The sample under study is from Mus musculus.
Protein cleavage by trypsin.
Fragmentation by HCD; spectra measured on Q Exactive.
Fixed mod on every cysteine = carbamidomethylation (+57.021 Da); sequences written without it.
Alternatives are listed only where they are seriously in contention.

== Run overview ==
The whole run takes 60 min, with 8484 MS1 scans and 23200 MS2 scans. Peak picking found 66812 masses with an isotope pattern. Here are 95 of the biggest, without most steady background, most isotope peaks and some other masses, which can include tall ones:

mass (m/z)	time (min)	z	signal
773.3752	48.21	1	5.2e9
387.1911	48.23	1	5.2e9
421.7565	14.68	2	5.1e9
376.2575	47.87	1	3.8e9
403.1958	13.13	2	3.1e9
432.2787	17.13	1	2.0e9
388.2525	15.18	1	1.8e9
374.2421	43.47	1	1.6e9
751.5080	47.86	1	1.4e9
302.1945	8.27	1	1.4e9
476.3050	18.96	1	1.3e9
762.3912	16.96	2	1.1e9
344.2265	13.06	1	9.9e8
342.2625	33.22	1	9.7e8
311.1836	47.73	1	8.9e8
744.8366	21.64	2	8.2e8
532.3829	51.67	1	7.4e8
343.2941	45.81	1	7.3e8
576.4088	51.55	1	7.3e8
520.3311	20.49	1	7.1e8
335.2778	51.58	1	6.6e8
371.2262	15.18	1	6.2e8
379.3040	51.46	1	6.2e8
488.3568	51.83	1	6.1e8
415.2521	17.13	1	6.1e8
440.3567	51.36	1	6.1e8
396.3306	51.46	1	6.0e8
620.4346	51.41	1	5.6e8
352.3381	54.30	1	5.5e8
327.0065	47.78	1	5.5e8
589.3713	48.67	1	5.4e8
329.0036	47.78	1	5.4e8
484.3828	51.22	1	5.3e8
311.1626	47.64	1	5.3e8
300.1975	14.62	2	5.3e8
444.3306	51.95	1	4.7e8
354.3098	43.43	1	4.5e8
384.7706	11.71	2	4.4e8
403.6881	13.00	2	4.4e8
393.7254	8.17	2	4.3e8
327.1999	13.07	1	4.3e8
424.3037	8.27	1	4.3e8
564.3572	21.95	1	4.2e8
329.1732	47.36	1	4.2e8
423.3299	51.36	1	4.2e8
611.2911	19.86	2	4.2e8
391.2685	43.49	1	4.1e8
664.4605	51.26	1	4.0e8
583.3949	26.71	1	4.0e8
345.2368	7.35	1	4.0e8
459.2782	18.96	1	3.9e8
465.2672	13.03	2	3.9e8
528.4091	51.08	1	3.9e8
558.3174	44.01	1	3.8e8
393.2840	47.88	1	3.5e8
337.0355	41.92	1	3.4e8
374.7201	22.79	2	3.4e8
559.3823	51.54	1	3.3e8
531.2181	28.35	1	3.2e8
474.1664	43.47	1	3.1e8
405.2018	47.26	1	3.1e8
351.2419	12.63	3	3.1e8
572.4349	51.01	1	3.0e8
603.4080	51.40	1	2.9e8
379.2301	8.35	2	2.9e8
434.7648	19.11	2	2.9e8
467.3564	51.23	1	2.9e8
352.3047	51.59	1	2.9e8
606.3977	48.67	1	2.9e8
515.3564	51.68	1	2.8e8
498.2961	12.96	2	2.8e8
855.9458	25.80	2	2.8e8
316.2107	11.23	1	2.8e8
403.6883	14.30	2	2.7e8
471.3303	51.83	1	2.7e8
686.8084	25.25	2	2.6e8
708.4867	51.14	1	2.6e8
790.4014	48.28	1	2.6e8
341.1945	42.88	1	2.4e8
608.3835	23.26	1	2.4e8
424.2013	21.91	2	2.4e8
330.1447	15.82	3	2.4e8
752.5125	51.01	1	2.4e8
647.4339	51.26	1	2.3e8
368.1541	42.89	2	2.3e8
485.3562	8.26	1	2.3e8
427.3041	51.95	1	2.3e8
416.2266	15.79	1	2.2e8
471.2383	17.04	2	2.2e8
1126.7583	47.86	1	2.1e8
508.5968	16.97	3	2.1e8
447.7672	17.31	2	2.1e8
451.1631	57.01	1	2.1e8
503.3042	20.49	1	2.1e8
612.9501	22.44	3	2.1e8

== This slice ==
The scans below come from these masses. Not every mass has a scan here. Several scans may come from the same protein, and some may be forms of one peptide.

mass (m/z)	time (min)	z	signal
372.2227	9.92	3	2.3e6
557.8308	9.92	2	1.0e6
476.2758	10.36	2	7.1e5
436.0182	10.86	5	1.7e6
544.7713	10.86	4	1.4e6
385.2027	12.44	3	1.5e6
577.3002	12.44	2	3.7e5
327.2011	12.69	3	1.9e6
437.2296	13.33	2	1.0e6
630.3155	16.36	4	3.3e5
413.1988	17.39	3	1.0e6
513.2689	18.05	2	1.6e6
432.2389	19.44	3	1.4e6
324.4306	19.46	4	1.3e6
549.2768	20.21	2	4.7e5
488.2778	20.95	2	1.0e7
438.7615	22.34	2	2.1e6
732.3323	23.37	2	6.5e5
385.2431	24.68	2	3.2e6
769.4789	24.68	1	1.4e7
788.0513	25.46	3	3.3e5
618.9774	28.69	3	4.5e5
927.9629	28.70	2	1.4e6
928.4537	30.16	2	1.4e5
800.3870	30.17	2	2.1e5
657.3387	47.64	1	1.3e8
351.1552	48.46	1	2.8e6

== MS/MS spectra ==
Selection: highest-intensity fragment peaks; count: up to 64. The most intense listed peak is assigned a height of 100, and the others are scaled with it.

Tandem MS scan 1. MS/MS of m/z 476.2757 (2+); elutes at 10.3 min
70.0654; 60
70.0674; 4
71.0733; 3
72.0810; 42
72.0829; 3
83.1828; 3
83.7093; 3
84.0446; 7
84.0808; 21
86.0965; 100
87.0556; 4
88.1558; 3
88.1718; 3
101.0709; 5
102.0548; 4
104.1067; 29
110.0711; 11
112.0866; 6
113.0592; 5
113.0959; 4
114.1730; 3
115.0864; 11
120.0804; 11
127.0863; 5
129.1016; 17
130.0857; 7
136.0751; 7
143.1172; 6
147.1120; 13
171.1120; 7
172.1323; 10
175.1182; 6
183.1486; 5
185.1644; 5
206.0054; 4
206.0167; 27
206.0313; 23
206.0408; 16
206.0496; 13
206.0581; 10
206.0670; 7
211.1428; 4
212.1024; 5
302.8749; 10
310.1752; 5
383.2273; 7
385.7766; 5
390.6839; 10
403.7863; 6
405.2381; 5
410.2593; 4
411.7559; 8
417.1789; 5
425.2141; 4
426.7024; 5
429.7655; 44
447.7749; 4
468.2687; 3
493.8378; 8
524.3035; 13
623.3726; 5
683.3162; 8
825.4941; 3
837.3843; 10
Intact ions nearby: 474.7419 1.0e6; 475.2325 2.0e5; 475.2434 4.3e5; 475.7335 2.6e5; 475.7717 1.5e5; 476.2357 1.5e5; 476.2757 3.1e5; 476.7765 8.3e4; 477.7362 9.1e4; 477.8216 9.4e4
Ranked matches: no peptide assigned

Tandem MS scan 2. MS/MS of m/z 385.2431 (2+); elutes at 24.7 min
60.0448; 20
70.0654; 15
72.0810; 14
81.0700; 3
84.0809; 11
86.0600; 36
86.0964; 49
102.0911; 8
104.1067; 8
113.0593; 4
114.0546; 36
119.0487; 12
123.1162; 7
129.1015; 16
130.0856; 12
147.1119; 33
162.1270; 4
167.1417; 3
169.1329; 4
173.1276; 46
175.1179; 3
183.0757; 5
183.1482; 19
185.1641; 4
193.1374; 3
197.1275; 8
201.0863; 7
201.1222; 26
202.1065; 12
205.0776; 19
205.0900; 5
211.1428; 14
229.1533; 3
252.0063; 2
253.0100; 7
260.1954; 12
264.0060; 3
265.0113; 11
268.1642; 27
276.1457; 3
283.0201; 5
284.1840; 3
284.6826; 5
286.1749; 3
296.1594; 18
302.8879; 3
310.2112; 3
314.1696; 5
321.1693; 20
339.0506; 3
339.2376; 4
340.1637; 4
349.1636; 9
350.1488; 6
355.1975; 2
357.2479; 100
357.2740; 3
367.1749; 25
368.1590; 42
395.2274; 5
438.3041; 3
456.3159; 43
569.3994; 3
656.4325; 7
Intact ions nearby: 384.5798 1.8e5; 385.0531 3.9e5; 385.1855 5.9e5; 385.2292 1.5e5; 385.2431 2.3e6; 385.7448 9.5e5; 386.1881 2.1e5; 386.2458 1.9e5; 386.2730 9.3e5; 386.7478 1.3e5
Ranked matches:
* [+42.0106]-ASLVPLK | confident, 99%
Source protein: ATP synthase F(0) complex subunit f, mitochondrial (Atp5mf, P56135)
Labelled peaks:
imm(S)	60.04
imm(P)	70.07
imm(V)	72.08
imm(K-NH3)	84.08
a1	86.06
imm(L/I)	86.10
b1	114.05
y1-H2O	129.10
y1-NH3	130.09
y1	147.11
int(VP-CO)	169.13
int(SL-CO)	173.13
b2-H2O	183.08
int(PL-CO)	183.15
int(VP)	197.13
b2	201.09
int(SL)	201.12
int(PL)	211.14
y2	260.20
a3	286.17
b3-H2O	296.16
int(LVP)	310.21
b3	314.17
y3-H2O	339.24
y3	357.25
b4-H2O	395.23
y4-H2O	438.30
y4	456.32
y5	569.40
y6	656.43

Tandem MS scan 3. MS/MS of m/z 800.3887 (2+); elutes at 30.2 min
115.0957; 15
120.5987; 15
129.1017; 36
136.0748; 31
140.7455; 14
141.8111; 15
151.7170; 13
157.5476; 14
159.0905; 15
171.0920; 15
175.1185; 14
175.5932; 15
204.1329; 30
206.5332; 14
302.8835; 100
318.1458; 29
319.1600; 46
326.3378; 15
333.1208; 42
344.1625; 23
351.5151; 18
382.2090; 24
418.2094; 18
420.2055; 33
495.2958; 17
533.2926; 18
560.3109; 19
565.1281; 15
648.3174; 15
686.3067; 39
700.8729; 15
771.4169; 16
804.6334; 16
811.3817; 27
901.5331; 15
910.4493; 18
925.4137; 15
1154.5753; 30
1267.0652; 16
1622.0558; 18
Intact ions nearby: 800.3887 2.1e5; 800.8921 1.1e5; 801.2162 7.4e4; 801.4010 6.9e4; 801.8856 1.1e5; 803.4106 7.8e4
Ranked matches:
* GAM[+15.9949]GIMLVYDITN[+0.9840]GK | confident, 98%
Source protein: Ras-related protein Rab-10 (Rab10, P61027)
Labelled peaks:
y1-H2O	129.10
imm(Y)	136.07
y2	204.13
int(M[+15.9949]GI)	318.15
y3	319.16
b4	333.12
b5-CH4SO	382.21
y4	420.21
y5	533.29
y6	648.32
y7	811.38
y8	910.45
y10	1154.58

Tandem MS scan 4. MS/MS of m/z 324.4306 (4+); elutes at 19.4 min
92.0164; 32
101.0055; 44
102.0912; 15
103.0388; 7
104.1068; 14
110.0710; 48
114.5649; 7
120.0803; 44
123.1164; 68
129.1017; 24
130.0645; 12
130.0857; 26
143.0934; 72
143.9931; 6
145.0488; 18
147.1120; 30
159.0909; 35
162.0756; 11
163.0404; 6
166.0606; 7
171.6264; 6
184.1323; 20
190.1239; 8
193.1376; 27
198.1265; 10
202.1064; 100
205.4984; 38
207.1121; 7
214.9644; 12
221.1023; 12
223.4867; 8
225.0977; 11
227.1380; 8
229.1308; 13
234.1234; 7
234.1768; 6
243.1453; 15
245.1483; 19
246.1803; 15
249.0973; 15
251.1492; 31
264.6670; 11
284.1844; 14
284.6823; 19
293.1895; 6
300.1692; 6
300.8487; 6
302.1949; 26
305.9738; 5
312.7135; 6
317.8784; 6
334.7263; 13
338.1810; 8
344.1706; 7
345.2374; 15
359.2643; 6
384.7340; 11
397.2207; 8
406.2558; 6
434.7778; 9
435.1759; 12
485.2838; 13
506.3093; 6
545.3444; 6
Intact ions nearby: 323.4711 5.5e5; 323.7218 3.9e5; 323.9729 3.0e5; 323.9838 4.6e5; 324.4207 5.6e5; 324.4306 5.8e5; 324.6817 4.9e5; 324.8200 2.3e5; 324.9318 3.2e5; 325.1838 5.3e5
Ranked matches:
* LHSFQHWLVK | confident, 99%
Source protein: ATP synthase F(0) complex subunit a (Mtatp6, P00848)
Labelled peaks:
imm(H)	110.07
imm(F)	120.08
y1-H2O	129.10
y1-NH3	130.09
y1	147.11
imm(W)	159.09
b4-H2O^2	234.12
y2	246.18
b2	251.15
b3	338.18
y3	359.26
y6-NH3^2	397.22
y4	545.34

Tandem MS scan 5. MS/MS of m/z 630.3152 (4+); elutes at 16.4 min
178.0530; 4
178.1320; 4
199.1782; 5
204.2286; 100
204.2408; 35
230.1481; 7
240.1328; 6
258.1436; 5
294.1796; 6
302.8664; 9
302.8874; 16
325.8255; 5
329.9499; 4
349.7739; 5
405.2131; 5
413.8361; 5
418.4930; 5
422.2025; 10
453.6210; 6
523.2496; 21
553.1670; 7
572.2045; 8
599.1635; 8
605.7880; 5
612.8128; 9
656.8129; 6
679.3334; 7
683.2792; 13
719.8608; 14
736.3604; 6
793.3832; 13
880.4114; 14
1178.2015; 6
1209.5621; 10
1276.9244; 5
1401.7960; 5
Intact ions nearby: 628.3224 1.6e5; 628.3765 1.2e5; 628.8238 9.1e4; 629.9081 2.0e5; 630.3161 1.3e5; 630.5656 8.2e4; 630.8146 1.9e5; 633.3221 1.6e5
Ranked matches:
* KTPVKEPNSENVDISSGGGVTGW[+31.9898]K | possible, 40%
Source protein: Ras-related protein Rab-10 (Rab10, P61027), if the peptide is right
Labelled peaks:
b2	230.15
int(GVT-H2O)	240.13
int(GVT)	258.14
y3	422.20
y4	523.25
b11^2	612.81
y6	679.33
b13^2	719.86
y7	736.36
y8	793.38
y9	880.41

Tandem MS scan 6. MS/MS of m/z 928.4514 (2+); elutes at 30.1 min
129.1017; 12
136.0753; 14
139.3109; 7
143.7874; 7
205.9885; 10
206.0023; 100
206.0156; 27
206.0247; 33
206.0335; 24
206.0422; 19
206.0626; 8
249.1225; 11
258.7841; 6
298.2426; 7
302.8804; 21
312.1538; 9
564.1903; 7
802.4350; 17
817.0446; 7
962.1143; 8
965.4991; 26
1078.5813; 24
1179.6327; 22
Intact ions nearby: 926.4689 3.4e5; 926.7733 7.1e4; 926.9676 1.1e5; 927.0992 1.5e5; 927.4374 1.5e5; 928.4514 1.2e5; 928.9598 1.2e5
Ranked matches:
* FEDGDLTLYQSN[+0.9840]AILR | possible, 45%
* FEDGDLTLYQ[+0.9840]SNAILR | possible, 40%
Source protein: Glutathione S-transferase P 1 (Gstp1, P19157) (or a close relative)
Labelled peaks (best match):
imm(Y)	136.08
a2	249.12
b5	564.19
y7	802.44
y8	965.50
y9	1078.58
y10	1179.63

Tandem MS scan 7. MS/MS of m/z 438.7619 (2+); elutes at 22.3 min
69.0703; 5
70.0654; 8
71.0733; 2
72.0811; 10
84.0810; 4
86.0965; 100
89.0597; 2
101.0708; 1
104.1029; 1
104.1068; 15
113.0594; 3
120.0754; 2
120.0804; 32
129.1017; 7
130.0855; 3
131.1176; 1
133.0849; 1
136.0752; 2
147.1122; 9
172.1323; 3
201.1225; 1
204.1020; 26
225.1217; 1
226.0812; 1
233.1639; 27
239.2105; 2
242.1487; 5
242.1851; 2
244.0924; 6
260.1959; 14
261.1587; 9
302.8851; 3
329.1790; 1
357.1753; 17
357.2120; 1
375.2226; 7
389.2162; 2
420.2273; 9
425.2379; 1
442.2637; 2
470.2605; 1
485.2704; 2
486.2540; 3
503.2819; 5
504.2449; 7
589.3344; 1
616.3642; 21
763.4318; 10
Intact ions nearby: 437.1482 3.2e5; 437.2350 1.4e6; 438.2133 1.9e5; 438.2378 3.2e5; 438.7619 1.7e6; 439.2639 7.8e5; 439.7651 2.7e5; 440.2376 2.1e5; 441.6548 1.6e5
Ranked matches:
* IFLQDIK | confident, 98%
Source protein: Ferritin heavy chain (Fth1, P09528)
Labelled peaks:
imm(K-NH3)	84.08
imm(L/I)	86.10
imm(Q)	101.07
imm(F)	120.08
y1-H2O	129.10
y1-NH3	130.09
y1	147.11
a2	233.16
int(LQ)	242.15
y2-H2O	242.19
int(QD)	244.09
y2	260.20
b2	261.16
int(LQD)	357.18
y3-H2O	357.21
y3	375.22
int(FLQ)	389.22
int(LQDI)	470.26
b4-NH3	485.27
y4-NH3	486.25
y4	503.28
int(FLQD)	504.24
y5	616.36
y6	763.43

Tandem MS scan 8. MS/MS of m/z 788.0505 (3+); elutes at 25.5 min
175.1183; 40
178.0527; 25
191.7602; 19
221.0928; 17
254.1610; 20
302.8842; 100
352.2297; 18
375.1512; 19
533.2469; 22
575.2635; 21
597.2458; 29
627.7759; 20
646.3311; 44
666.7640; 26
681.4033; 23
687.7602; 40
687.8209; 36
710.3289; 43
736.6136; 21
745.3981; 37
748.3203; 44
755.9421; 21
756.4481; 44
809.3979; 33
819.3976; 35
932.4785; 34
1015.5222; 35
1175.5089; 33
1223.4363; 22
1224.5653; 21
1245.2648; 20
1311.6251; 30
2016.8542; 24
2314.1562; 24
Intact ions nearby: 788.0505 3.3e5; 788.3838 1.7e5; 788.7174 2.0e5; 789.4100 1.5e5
Ranked matches:
* IPIHNEDITYDELVLM[+31.9898]MQR | unlikely, 25%
* IPIHNEDITYDELVLMM[+31.9898]QR | unlikely, 15%
Source protein: TFG protein (Tfg, Q9Z1A1), if the peptide is right
Labelled peaks (best match):
y1	175.12
y9-NH3^2	575.26
y4	597.25
y5	710.33
y6	809.40
b7	819.40
b8	932.48
b9-H2O	1015.52
b11	1311.63

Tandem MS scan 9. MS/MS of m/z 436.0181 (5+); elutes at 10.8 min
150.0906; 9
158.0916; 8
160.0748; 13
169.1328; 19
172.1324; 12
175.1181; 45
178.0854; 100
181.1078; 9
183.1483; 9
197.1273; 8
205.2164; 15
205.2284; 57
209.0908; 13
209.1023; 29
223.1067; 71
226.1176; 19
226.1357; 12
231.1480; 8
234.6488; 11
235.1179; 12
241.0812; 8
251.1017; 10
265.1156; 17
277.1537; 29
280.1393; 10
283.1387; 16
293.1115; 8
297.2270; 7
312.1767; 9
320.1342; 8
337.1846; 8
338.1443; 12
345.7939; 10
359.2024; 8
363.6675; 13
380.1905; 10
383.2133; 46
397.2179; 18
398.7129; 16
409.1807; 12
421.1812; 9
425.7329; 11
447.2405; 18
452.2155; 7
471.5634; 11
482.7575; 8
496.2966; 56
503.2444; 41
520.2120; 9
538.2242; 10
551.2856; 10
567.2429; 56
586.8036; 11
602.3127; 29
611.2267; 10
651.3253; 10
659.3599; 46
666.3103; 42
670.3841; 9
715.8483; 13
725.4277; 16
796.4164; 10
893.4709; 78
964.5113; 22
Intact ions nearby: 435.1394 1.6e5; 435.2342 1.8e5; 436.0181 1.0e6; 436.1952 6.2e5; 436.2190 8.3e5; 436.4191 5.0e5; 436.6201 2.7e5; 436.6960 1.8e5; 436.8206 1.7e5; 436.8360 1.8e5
Ranked matches:
* GNKPVSYEEAHAPHYIAHR | confident, 99%
Source protein: Small ribosomal subunit protein uS3m (Mrps24, Q9CQV5)
Labelled peaks:
y1-NH3	158.09
y1	175.12
int(AHA)	280.14
b3-NH3	283.14
y2	312.18
int(EAH-H2O)	320.13
int(EAH)	338.14
b4-NH3	380.19
y3	383.21
b4	397.22
y6^2	398.71
int(EAHA)	409.18
y7^2	447.24
y8^2	482.76
y9^2	551.29
y10^2	586.80
y11^2	651.33
y5	659.36
y12^2	715.85
y6	796.42
y7	893.47
y8	964.51

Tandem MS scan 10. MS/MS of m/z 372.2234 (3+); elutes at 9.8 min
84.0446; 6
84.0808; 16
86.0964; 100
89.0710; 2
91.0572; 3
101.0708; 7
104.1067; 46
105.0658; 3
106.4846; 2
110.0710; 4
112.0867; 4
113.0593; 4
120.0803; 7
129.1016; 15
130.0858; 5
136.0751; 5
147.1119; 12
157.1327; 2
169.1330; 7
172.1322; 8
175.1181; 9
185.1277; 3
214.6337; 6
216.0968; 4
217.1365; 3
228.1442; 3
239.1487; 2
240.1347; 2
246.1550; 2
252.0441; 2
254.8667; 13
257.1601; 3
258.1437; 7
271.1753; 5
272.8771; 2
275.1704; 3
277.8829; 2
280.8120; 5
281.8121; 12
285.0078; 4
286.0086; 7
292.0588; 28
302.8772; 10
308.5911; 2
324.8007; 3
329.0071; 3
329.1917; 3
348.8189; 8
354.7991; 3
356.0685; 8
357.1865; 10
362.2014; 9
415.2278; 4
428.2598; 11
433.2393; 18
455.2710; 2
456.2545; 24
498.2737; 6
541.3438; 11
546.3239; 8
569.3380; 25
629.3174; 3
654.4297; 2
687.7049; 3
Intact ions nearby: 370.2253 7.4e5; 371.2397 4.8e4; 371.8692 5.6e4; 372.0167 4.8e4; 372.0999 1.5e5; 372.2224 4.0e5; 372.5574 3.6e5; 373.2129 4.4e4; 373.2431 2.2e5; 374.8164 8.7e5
Ranked matches:
* AREVLLASQK | confident, 99%
Source protein: Small ribosomal subunit protein bS16m (Mrps16, Q9CPX7)
Labelled peaks:
imm(E-H2O)	84.04
imm(K-NH3)	84.08
imm(L/I)	86.10
imm(Q)	101.07
imm(R-NH3)	112.09
y1-H2O	129.10
y1-NH3	130.09
y1	147.11
int(LA-CO)	157.13
int(LA)	185.13
int(SQ)	216.10
b2	228.14
y2-H2O	257.16
y2-NH3	258.14
y2	275.17
a3	329.19
b3	357.19
y3	362.20
y4-H2O	415.23
a4	428.26
y4	433.24
b4	456.25
a5	541.34
y5	546.32
b5	569.34

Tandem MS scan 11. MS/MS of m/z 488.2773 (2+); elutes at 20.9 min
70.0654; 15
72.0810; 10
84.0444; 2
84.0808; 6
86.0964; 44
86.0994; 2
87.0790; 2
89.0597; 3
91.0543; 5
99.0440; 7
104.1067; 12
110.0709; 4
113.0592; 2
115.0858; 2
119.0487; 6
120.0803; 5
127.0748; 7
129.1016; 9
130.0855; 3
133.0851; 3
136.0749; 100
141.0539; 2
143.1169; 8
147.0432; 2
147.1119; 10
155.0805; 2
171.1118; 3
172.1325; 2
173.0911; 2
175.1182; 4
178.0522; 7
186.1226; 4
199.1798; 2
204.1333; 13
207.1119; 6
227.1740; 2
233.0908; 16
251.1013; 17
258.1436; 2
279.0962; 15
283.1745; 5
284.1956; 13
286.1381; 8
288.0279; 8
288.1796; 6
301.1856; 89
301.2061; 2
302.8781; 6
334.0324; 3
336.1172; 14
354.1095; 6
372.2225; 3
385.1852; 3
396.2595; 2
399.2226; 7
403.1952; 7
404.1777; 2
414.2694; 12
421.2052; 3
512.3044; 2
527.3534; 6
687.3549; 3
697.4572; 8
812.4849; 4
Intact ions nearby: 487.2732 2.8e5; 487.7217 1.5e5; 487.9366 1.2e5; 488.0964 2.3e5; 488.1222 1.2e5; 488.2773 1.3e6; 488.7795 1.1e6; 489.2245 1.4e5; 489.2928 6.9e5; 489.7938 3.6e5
Ranked matches:
* YDGIILPGK | confident, 99%
Source protein: Large ribosomal subunit protein uL5 (Rpl11, Q9CXW4)
Labelled peaks:
imm(P)	70.07
imm(K-NH3)	84.08
imm(L/I)	86.10
y1-H2O	129.10
y1-NH3	130.09
imm(Y)	136.07
int(GI-CO)	143.12
y1	147.11
int(PG)	155.08
int(GI)	171.11
y2-H2O	186.12
int(II-CO)	199.18
y2	204.13
int(II)	227.17
a2	251.10
b2	279.10
y3-H2O	283.17
int(GII)	284.20
int(DGI)	286.14
y3	301.19
b3	336.12
y4-H2O	396.26
int(DGII)	399.22
y4	414.27
y5	527.35
y7	697.46
y8	812.48

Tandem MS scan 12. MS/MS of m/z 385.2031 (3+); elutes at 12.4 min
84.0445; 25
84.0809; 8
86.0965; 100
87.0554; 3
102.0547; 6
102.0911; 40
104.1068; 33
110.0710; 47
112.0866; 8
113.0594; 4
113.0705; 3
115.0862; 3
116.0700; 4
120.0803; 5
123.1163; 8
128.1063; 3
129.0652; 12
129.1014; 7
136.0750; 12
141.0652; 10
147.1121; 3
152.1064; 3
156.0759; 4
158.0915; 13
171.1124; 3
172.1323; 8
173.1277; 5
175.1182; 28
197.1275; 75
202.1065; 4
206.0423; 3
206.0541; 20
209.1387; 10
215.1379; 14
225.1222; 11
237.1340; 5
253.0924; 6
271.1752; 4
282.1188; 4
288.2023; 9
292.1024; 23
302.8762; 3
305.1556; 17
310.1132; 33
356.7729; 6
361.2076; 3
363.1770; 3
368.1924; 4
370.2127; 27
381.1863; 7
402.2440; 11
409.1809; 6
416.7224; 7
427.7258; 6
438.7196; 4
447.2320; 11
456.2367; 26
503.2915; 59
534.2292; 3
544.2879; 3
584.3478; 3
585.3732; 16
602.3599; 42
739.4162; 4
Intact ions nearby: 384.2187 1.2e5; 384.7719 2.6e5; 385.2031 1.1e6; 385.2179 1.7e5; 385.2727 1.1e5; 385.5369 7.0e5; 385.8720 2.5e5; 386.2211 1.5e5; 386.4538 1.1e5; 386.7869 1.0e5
Ranked matches:
* ELGDHVTNLR | confident, 99%
Source protein: Ferritin heavy chain (Fth1, P09528)
Labelled peaks:
imm(E-H2O)	84.04
imm(L/I)	86.10
imm(N)	87.06
a1	102.05
imm(H)	110.07
imm(R-NH3)	112.09
y1-NH3	158.09
int(LG)	171.11
y1	175.12
int(HV-CO)	209.14
a2	215.14
b2-H2O	225.12
int(HV)	237.13
int(DH)	253.09
y2-NH3	271.18
y2	288.20
int(GDH)	310.11
y6-H2O^2	361.21
y6^2	370.21
y3	402.24
int(GDHV)	409.18
y7^2	427.73
y8-H2O^2	447.23
y8^2	456.24
y4	503.29
b5-H2O	534.23
y5-H2O	584.35
y5	602.36
y6	739.42

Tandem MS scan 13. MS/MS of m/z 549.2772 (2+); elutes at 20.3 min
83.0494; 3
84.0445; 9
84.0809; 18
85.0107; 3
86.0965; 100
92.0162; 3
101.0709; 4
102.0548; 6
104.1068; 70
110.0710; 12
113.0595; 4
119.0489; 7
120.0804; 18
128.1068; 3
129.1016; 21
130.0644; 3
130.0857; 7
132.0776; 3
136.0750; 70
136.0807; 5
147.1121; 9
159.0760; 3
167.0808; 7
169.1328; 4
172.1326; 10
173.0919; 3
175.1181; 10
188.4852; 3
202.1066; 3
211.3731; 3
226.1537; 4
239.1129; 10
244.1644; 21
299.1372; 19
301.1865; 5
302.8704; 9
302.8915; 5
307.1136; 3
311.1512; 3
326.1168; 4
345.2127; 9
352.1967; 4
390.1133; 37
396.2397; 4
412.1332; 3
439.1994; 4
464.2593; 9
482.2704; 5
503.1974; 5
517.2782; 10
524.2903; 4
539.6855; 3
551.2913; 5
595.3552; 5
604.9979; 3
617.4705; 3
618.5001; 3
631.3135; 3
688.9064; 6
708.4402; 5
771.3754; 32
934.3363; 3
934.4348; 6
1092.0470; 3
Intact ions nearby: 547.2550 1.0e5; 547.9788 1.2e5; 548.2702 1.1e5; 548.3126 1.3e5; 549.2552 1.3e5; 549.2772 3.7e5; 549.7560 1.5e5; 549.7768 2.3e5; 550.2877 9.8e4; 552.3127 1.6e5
Ranked matches:
* [-17.0265]-QMM[+15.9949]LIHTPK | probable, 85%
* [-17.0265]-QM[+15.9949]MLIHTPK | unlikely, 10%
Source protein: ATP synthase F(0) complex subunit a (Mtatp6, P00848)
Labelled peaks (best match):
a1	84.04
imm(K-NH3)	84.08
imm(L/I)	86.10
imm(Q)	101.07
imm(H)	110.07
y1-H2O	129.10
y1-NH3	130.09
y1	147.11
y2-H2O	226.15
y2	244.16
b3-CH4SO	326.12
y3	345.21
int(IHT)	352.20
b3	390.11
b4-CH4SO	439.20
y4-H2O	464.26
y4	482.27
b4	503.20
prec-CH4SO^2	517.28
y5	595.36
y6	708.44

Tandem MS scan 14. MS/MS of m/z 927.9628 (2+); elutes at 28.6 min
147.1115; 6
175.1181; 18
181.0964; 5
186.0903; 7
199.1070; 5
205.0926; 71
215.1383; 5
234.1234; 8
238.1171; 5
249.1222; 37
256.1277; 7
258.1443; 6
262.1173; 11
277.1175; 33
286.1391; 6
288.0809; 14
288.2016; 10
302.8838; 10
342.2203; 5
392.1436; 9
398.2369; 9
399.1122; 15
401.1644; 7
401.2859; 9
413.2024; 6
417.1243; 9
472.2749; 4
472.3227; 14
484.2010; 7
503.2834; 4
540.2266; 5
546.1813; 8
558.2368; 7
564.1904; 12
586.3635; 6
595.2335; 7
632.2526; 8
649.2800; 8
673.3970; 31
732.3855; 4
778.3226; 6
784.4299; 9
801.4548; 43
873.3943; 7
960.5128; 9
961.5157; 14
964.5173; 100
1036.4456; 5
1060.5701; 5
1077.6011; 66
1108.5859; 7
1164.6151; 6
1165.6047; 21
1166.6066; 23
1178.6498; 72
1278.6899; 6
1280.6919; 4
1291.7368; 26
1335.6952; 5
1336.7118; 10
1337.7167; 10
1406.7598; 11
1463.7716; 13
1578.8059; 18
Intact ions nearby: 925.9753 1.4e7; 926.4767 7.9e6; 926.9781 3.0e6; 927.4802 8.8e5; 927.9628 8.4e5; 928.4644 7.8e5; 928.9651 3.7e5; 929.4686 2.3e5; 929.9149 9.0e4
Ranked matches:
* FEDGDLTLYQSNAILR | confident, 99%
Source protein: Glutathione S-transferase P 1 (Gstp1, P19157) (or a close relative)
Labelled peaks:
y1	175.12
int(LT)	215.14
a2	249.12
b2	277.12
int(GDL)	286.14
int(DGD)	288.08
y2	288.20
b3	392.14
int(DGDL)	401.16
y3	401.29
int(EDGD)	417.12
y4	472.32
b5-H2O	546.18
b5	564.19
y5	586.36
y6	673.40
b7	778.32
y7-NH3	784.43
y7	801.45
b8-H2O	873.39
y8	964.52
y9-NH3	1060.57
y9	1077.60
y10	1178.65
y11	1291.74
y12	1406.76
y13	1463.77
y14	1578.81

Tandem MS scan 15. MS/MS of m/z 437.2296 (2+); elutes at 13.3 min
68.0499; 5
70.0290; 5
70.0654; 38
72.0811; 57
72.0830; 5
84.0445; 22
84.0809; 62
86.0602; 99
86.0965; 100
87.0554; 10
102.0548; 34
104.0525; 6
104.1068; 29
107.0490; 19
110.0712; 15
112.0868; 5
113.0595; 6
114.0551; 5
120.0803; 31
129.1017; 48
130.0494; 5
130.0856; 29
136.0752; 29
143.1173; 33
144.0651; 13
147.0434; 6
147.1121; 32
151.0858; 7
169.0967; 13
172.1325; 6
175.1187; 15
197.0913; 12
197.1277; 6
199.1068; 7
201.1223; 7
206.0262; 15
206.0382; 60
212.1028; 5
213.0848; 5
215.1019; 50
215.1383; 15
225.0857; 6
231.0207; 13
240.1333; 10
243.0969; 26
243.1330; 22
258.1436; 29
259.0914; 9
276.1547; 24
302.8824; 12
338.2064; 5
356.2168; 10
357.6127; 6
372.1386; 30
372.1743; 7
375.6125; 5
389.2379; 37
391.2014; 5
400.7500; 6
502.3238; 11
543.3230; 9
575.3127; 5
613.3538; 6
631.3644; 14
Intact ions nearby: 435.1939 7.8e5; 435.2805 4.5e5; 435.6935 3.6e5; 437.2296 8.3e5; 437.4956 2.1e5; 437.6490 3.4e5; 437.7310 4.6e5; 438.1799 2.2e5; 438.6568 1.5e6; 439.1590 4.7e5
Ranked matches:
* [+42.0106]-AEEILEK | probable, 85%
Source protein: Large ribosomal subunit protein uL5 (Rpl11, Q9CXW4)
Labelled peaks:
imm(E-H2O)	84.04
imm(K-NH3)	84.08
a1	86.06
imm(L/I)	86.10
imm(E)	102.05
b1	114.06
y1-H2O	129.10
y1-NH3	130.09
y1	147.11
a2	215.10
b2-H2O	225.09
b2	243.10
y2-H2O	258.14
y2	276.15
int(EIL-H2O)	338.21
int(EIL)	356.22
b3	372.14
int(EEI)	372.17
y3	389.24
y4	502.32
y5-H2O	613.35
y5	631.36

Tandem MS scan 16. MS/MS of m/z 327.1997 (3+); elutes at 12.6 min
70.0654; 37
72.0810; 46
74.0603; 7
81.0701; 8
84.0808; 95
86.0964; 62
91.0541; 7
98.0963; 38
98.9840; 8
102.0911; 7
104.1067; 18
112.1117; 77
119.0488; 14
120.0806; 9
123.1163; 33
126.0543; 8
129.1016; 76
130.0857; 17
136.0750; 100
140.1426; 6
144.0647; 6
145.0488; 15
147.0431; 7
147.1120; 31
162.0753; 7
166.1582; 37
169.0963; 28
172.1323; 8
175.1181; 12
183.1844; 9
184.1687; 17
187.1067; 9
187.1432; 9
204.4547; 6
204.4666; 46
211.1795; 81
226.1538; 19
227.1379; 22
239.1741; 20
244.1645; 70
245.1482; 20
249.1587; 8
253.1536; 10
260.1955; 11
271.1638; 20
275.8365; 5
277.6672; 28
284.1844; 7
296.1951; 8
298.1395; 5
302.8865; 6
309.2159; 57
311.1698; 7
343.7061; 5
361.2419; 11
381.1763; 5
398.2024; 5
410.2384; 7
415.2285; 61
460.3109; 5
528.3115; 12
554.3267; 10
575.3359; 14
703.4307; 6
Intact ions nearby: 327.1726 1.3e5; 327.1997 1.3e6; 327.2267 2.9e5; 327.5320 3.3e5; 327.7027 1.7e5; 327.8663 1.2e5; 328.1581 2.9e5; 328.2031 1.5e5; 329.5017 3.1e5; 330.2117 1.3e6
Ranked matches:
* YLKDVTLK | probable, 90%
Source protein: Large ribosomal subunit protein uL22 (Rpl17, Q9CPR4)
Labelled peaks:
imm(V)	72.08
y1^2	74.06
imm(K-NH3)	84.08
imm(L/I)	86.10
y1-H2O	129.10
y1-NH3	130.09
imm(Y)	136.08
y1	147.11
a2	249.16
y2	260.20
y6-NH3^2	343.71
y3	361.24
y4	460.31
y5	575.34
y6	703.43

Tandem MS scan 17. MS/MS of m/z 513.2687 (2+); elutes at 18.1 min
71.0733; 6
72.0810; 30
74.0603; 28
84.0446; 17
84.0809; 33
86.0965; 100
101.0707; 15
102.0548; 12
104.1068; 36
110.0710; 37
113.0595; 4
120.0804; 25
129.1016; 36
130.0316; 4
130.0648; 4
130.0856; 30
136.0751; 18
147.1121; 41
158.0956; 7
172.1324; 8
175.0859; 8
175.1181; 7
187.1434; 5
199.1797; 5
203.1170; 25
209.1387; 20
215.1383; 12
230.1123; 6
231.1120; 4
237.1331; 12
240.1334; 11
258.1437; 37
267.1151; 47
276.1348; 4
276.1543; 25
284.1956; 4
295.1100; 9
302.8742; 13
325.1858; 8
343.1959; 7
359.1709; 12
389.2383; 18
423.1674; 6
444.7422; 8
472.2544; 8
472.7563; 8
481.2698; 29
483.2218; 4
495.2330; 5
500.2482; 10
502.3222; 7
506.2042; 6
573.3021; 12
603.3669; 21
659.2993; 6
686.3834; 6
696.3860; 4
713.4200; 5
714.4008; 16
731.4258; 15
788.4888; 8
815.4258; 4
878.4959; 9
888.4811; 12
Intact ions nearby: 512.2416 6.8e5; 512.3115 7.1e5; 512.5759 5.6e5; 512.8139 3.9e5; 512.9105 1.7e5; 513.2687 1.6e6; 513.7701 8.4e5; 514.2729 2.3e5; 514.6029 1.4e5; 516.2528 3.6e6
Ranked matches:
* M[+15.9949]FQTLIQ[+0.9840]K | confident, 99%
Source protein: ATP synthase F(0) complex subunit j, mitochondrial (Atp5mj, P56379)
Labelled peaks:
imm(T)	74.06
imm(Q-NH3)	84.04
imm(K-NH3)	84.08
imm(L/I)	86.10
imm(Q)	101.07
imm(F)	120.08
y1-H2O	129.10
y1-NH3	130.09
y1	147.11
b2-CH4SO	231.11
y2-H2O	258.14
a2	267.12
y2	276.15
b2	295.11
int(QTL-H2O)	325.19
int(QTL)	343.20
b3-CH4SO	359.17
y3	389.24
b3	423.17
prec-CH4SO^2	481.27
y4	502.32
b4-H2O	506.20
b5-CH4SO	573.30
y5	603.37
b6-CH4SO	686.38
y6-H2O	713.42
y6-NH3	714.40
y6	731.43
b7-CH4SO	815.43
y7	878.50

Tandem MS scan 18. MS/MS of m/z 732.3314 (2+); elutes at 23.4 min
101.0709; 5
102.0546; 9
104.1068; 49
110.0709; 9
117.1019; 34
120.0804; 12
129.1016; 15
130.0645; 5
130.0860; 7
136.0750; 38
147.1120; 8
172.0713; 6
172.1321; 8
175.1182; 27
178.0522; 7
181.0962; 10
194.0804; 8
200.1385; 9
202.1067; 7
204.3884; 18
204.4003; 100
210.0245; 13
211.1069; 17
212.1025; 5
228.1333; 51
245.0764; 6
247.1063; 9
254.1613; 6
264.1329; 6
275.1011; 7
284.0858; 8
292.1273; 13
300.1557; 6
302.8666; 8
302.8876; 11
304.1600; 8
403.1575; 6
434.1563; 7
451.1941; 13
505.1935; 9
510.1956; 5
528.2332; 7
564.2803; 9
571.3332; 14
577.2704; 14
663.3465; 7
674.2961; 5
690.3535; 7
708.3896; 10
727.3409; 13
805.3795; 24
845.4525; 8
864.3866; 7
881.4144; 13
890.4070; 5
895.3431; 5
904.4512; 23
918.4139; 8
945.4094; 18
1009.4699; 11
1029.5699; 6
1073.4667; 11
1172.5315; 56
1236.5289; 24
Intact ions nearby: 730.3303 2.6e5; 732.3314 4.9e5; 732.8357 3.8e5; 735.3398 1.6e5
Ranked matches:
* VQYQW[+31.9898]YLM[+15.9949]ER | probable, 90%
Source protein: NADH dehydrogenase [ubiquinone] 1 alpha subcomplex subunit 1 (Ndufa1, O35683)
Labelled peaks:
imm(Q)	101.07
imm(E)	102.05
imm(Y)	136.08
y1	175.12
a2	200.14
b2-NH3	211.11
b2	228.13
y2	304.16
y3	451.19
int(YQW[+31.9898])	510.20
y7-H2O^2	528.23
y4	564.28
y5-CH4SO	663.35
y5	727.34
y6-CH4SO	881.41
y6	945.41
y7-CH4SO	1009.47
y7	1073.47
y8-CH4SO	1172.53
y8	1236.53

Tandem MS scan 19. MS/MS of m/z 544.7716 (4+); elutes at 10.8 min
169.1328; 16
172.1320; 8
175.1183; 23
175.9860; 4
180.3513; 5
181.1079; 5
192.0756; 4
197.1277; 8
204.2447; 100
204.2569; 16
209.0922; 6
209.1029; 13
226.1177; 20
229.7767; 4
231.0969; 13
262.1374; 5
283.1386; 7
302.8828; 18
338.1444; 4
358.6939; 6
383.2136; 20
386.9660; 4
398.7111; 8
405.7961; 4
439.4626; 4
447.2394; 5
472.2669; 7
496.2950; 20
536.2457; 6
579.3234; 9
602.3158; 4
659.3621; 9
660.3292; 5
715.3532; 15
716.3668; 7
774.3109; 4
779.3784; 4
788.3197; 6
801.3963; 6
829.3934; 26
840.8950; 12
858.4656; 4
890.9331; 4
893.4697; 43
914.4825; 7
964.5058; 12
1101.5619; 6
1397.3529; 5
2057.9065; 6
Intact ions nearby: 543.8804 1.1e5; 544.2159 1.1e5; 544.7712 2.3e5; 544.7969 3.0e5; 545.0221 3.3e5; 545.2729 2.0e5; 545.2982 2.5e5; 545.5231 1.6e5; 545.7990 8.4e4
The same neutral mass as scan 9, at another charge and at about the same time. Recurring here: scan 9's y1, y3, y5, y6^2, y7, y7^2 and y8.
Ranked matches:
* GNKPVSYEEAHAPHYIAHR | confident, 99%
Source protein: Small ribosomal subunit protein uS3m (Mrps24, Q9CQV5)
Labelled peaks:
y1	175.12
b3-NH3	283.14
int(EAH)	338.14
y3	383.21
y6^2	398.71
y7^2	447.24
b5	496.30
y5	659.36
b15^2	840.90
y7	893.47
y8	964.51
y9	1101.56

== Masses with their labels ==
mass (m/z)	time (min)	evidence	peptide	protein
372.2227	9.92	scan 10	AREVLLASQK	Mrps16
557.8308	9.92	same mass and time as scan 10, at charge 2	AREVLLASQK	Mrps16
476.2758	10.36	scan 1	not assigned	-
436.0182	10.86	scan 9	GNKPVSYEEAHAPHYIAHR	Mrps24
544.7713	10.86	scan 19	GNKPVSYEEAHAPHYIAHR	Mrps24
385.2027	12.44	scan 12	ELGDHVTNLR	Fth1
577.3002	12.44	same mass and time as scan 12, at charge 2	ELGDHVTNLR	Fth1
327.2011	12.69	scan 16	YLKDVTLK	Rpl17
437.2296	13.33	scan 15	[+42.0106]-AEEILEK	Rpl11
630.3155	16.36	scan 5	KTPVKEPNSENVDISSGGGVTGW[+31.9898]K (only a guess)	Rab10, if the peptide is right
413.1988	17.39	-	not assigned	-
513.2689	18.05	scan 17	M[+15.9949]FQTLIQ[+0.9840]K	Atp5mj
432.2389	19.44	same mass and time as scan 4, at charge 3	LHSFQHWLVK	Mtatp6
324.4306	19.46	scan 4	LHSFQHWLVK	Mtatp6
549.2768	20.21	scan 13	[-17.0265]-QMM[+15.9949]LIHTPK (site uncertain)	Mtatp6
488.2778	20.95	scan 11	YDGIILPGK	Rpl11
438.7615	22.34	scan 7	IFLQDIK	Fth1
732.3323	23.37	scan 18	VQYQW[+31.9898]YLM[+15.9949]ER	Ndufa1
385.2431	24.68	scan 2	[+42.0106]-ASLVPLK	Atp5mf
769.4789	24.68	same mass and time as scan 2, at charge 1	[+42.0106]-ASLVPLK	Atp5mf
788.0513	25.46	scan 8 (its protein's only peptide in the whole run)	IPIHNEDITYDELVLM[+31.9898]MQR (only a guess)	Tfg, if the peptide is right (rests on one peptide)
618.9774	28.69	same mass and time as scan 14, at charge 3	FEDGDLTLYQSNAILR	Gstp1 (or a close relative)
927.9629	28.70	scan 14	FEDGDLTLYQSNAILR	Gstp1 (or a close relative)
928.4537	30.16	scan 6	FEDGDLTLYQSN[+0.9840]AILR (site uncertain)	Gstp1 (or a close relative)
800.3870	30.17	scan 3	GAM[+15.9949]GIMLVYDITN[+0.9840]GK	Rab10
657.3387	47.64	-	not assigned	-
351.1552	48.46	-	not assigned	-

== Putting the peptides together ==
- Scans 4 and 13: 2 peptides of ATP synthase F(0) complex subunit a (Mtatp6, P00848). These scans cover residues 42-51 and 56-64 of its 226 residues.
- Scans 7 and 12: 2 peptides of Ferritin heavy chain (Fth1, P09528). These scans cover residues 81-87 and 148-157 of its 182 residues.
- Scans 11 and 15: 2 peptides of Large ribosomal subunit protein uL5 (Rpl11, Q9CXW4). These scans cover residues 79-85 and 170-178 of its 178 residues.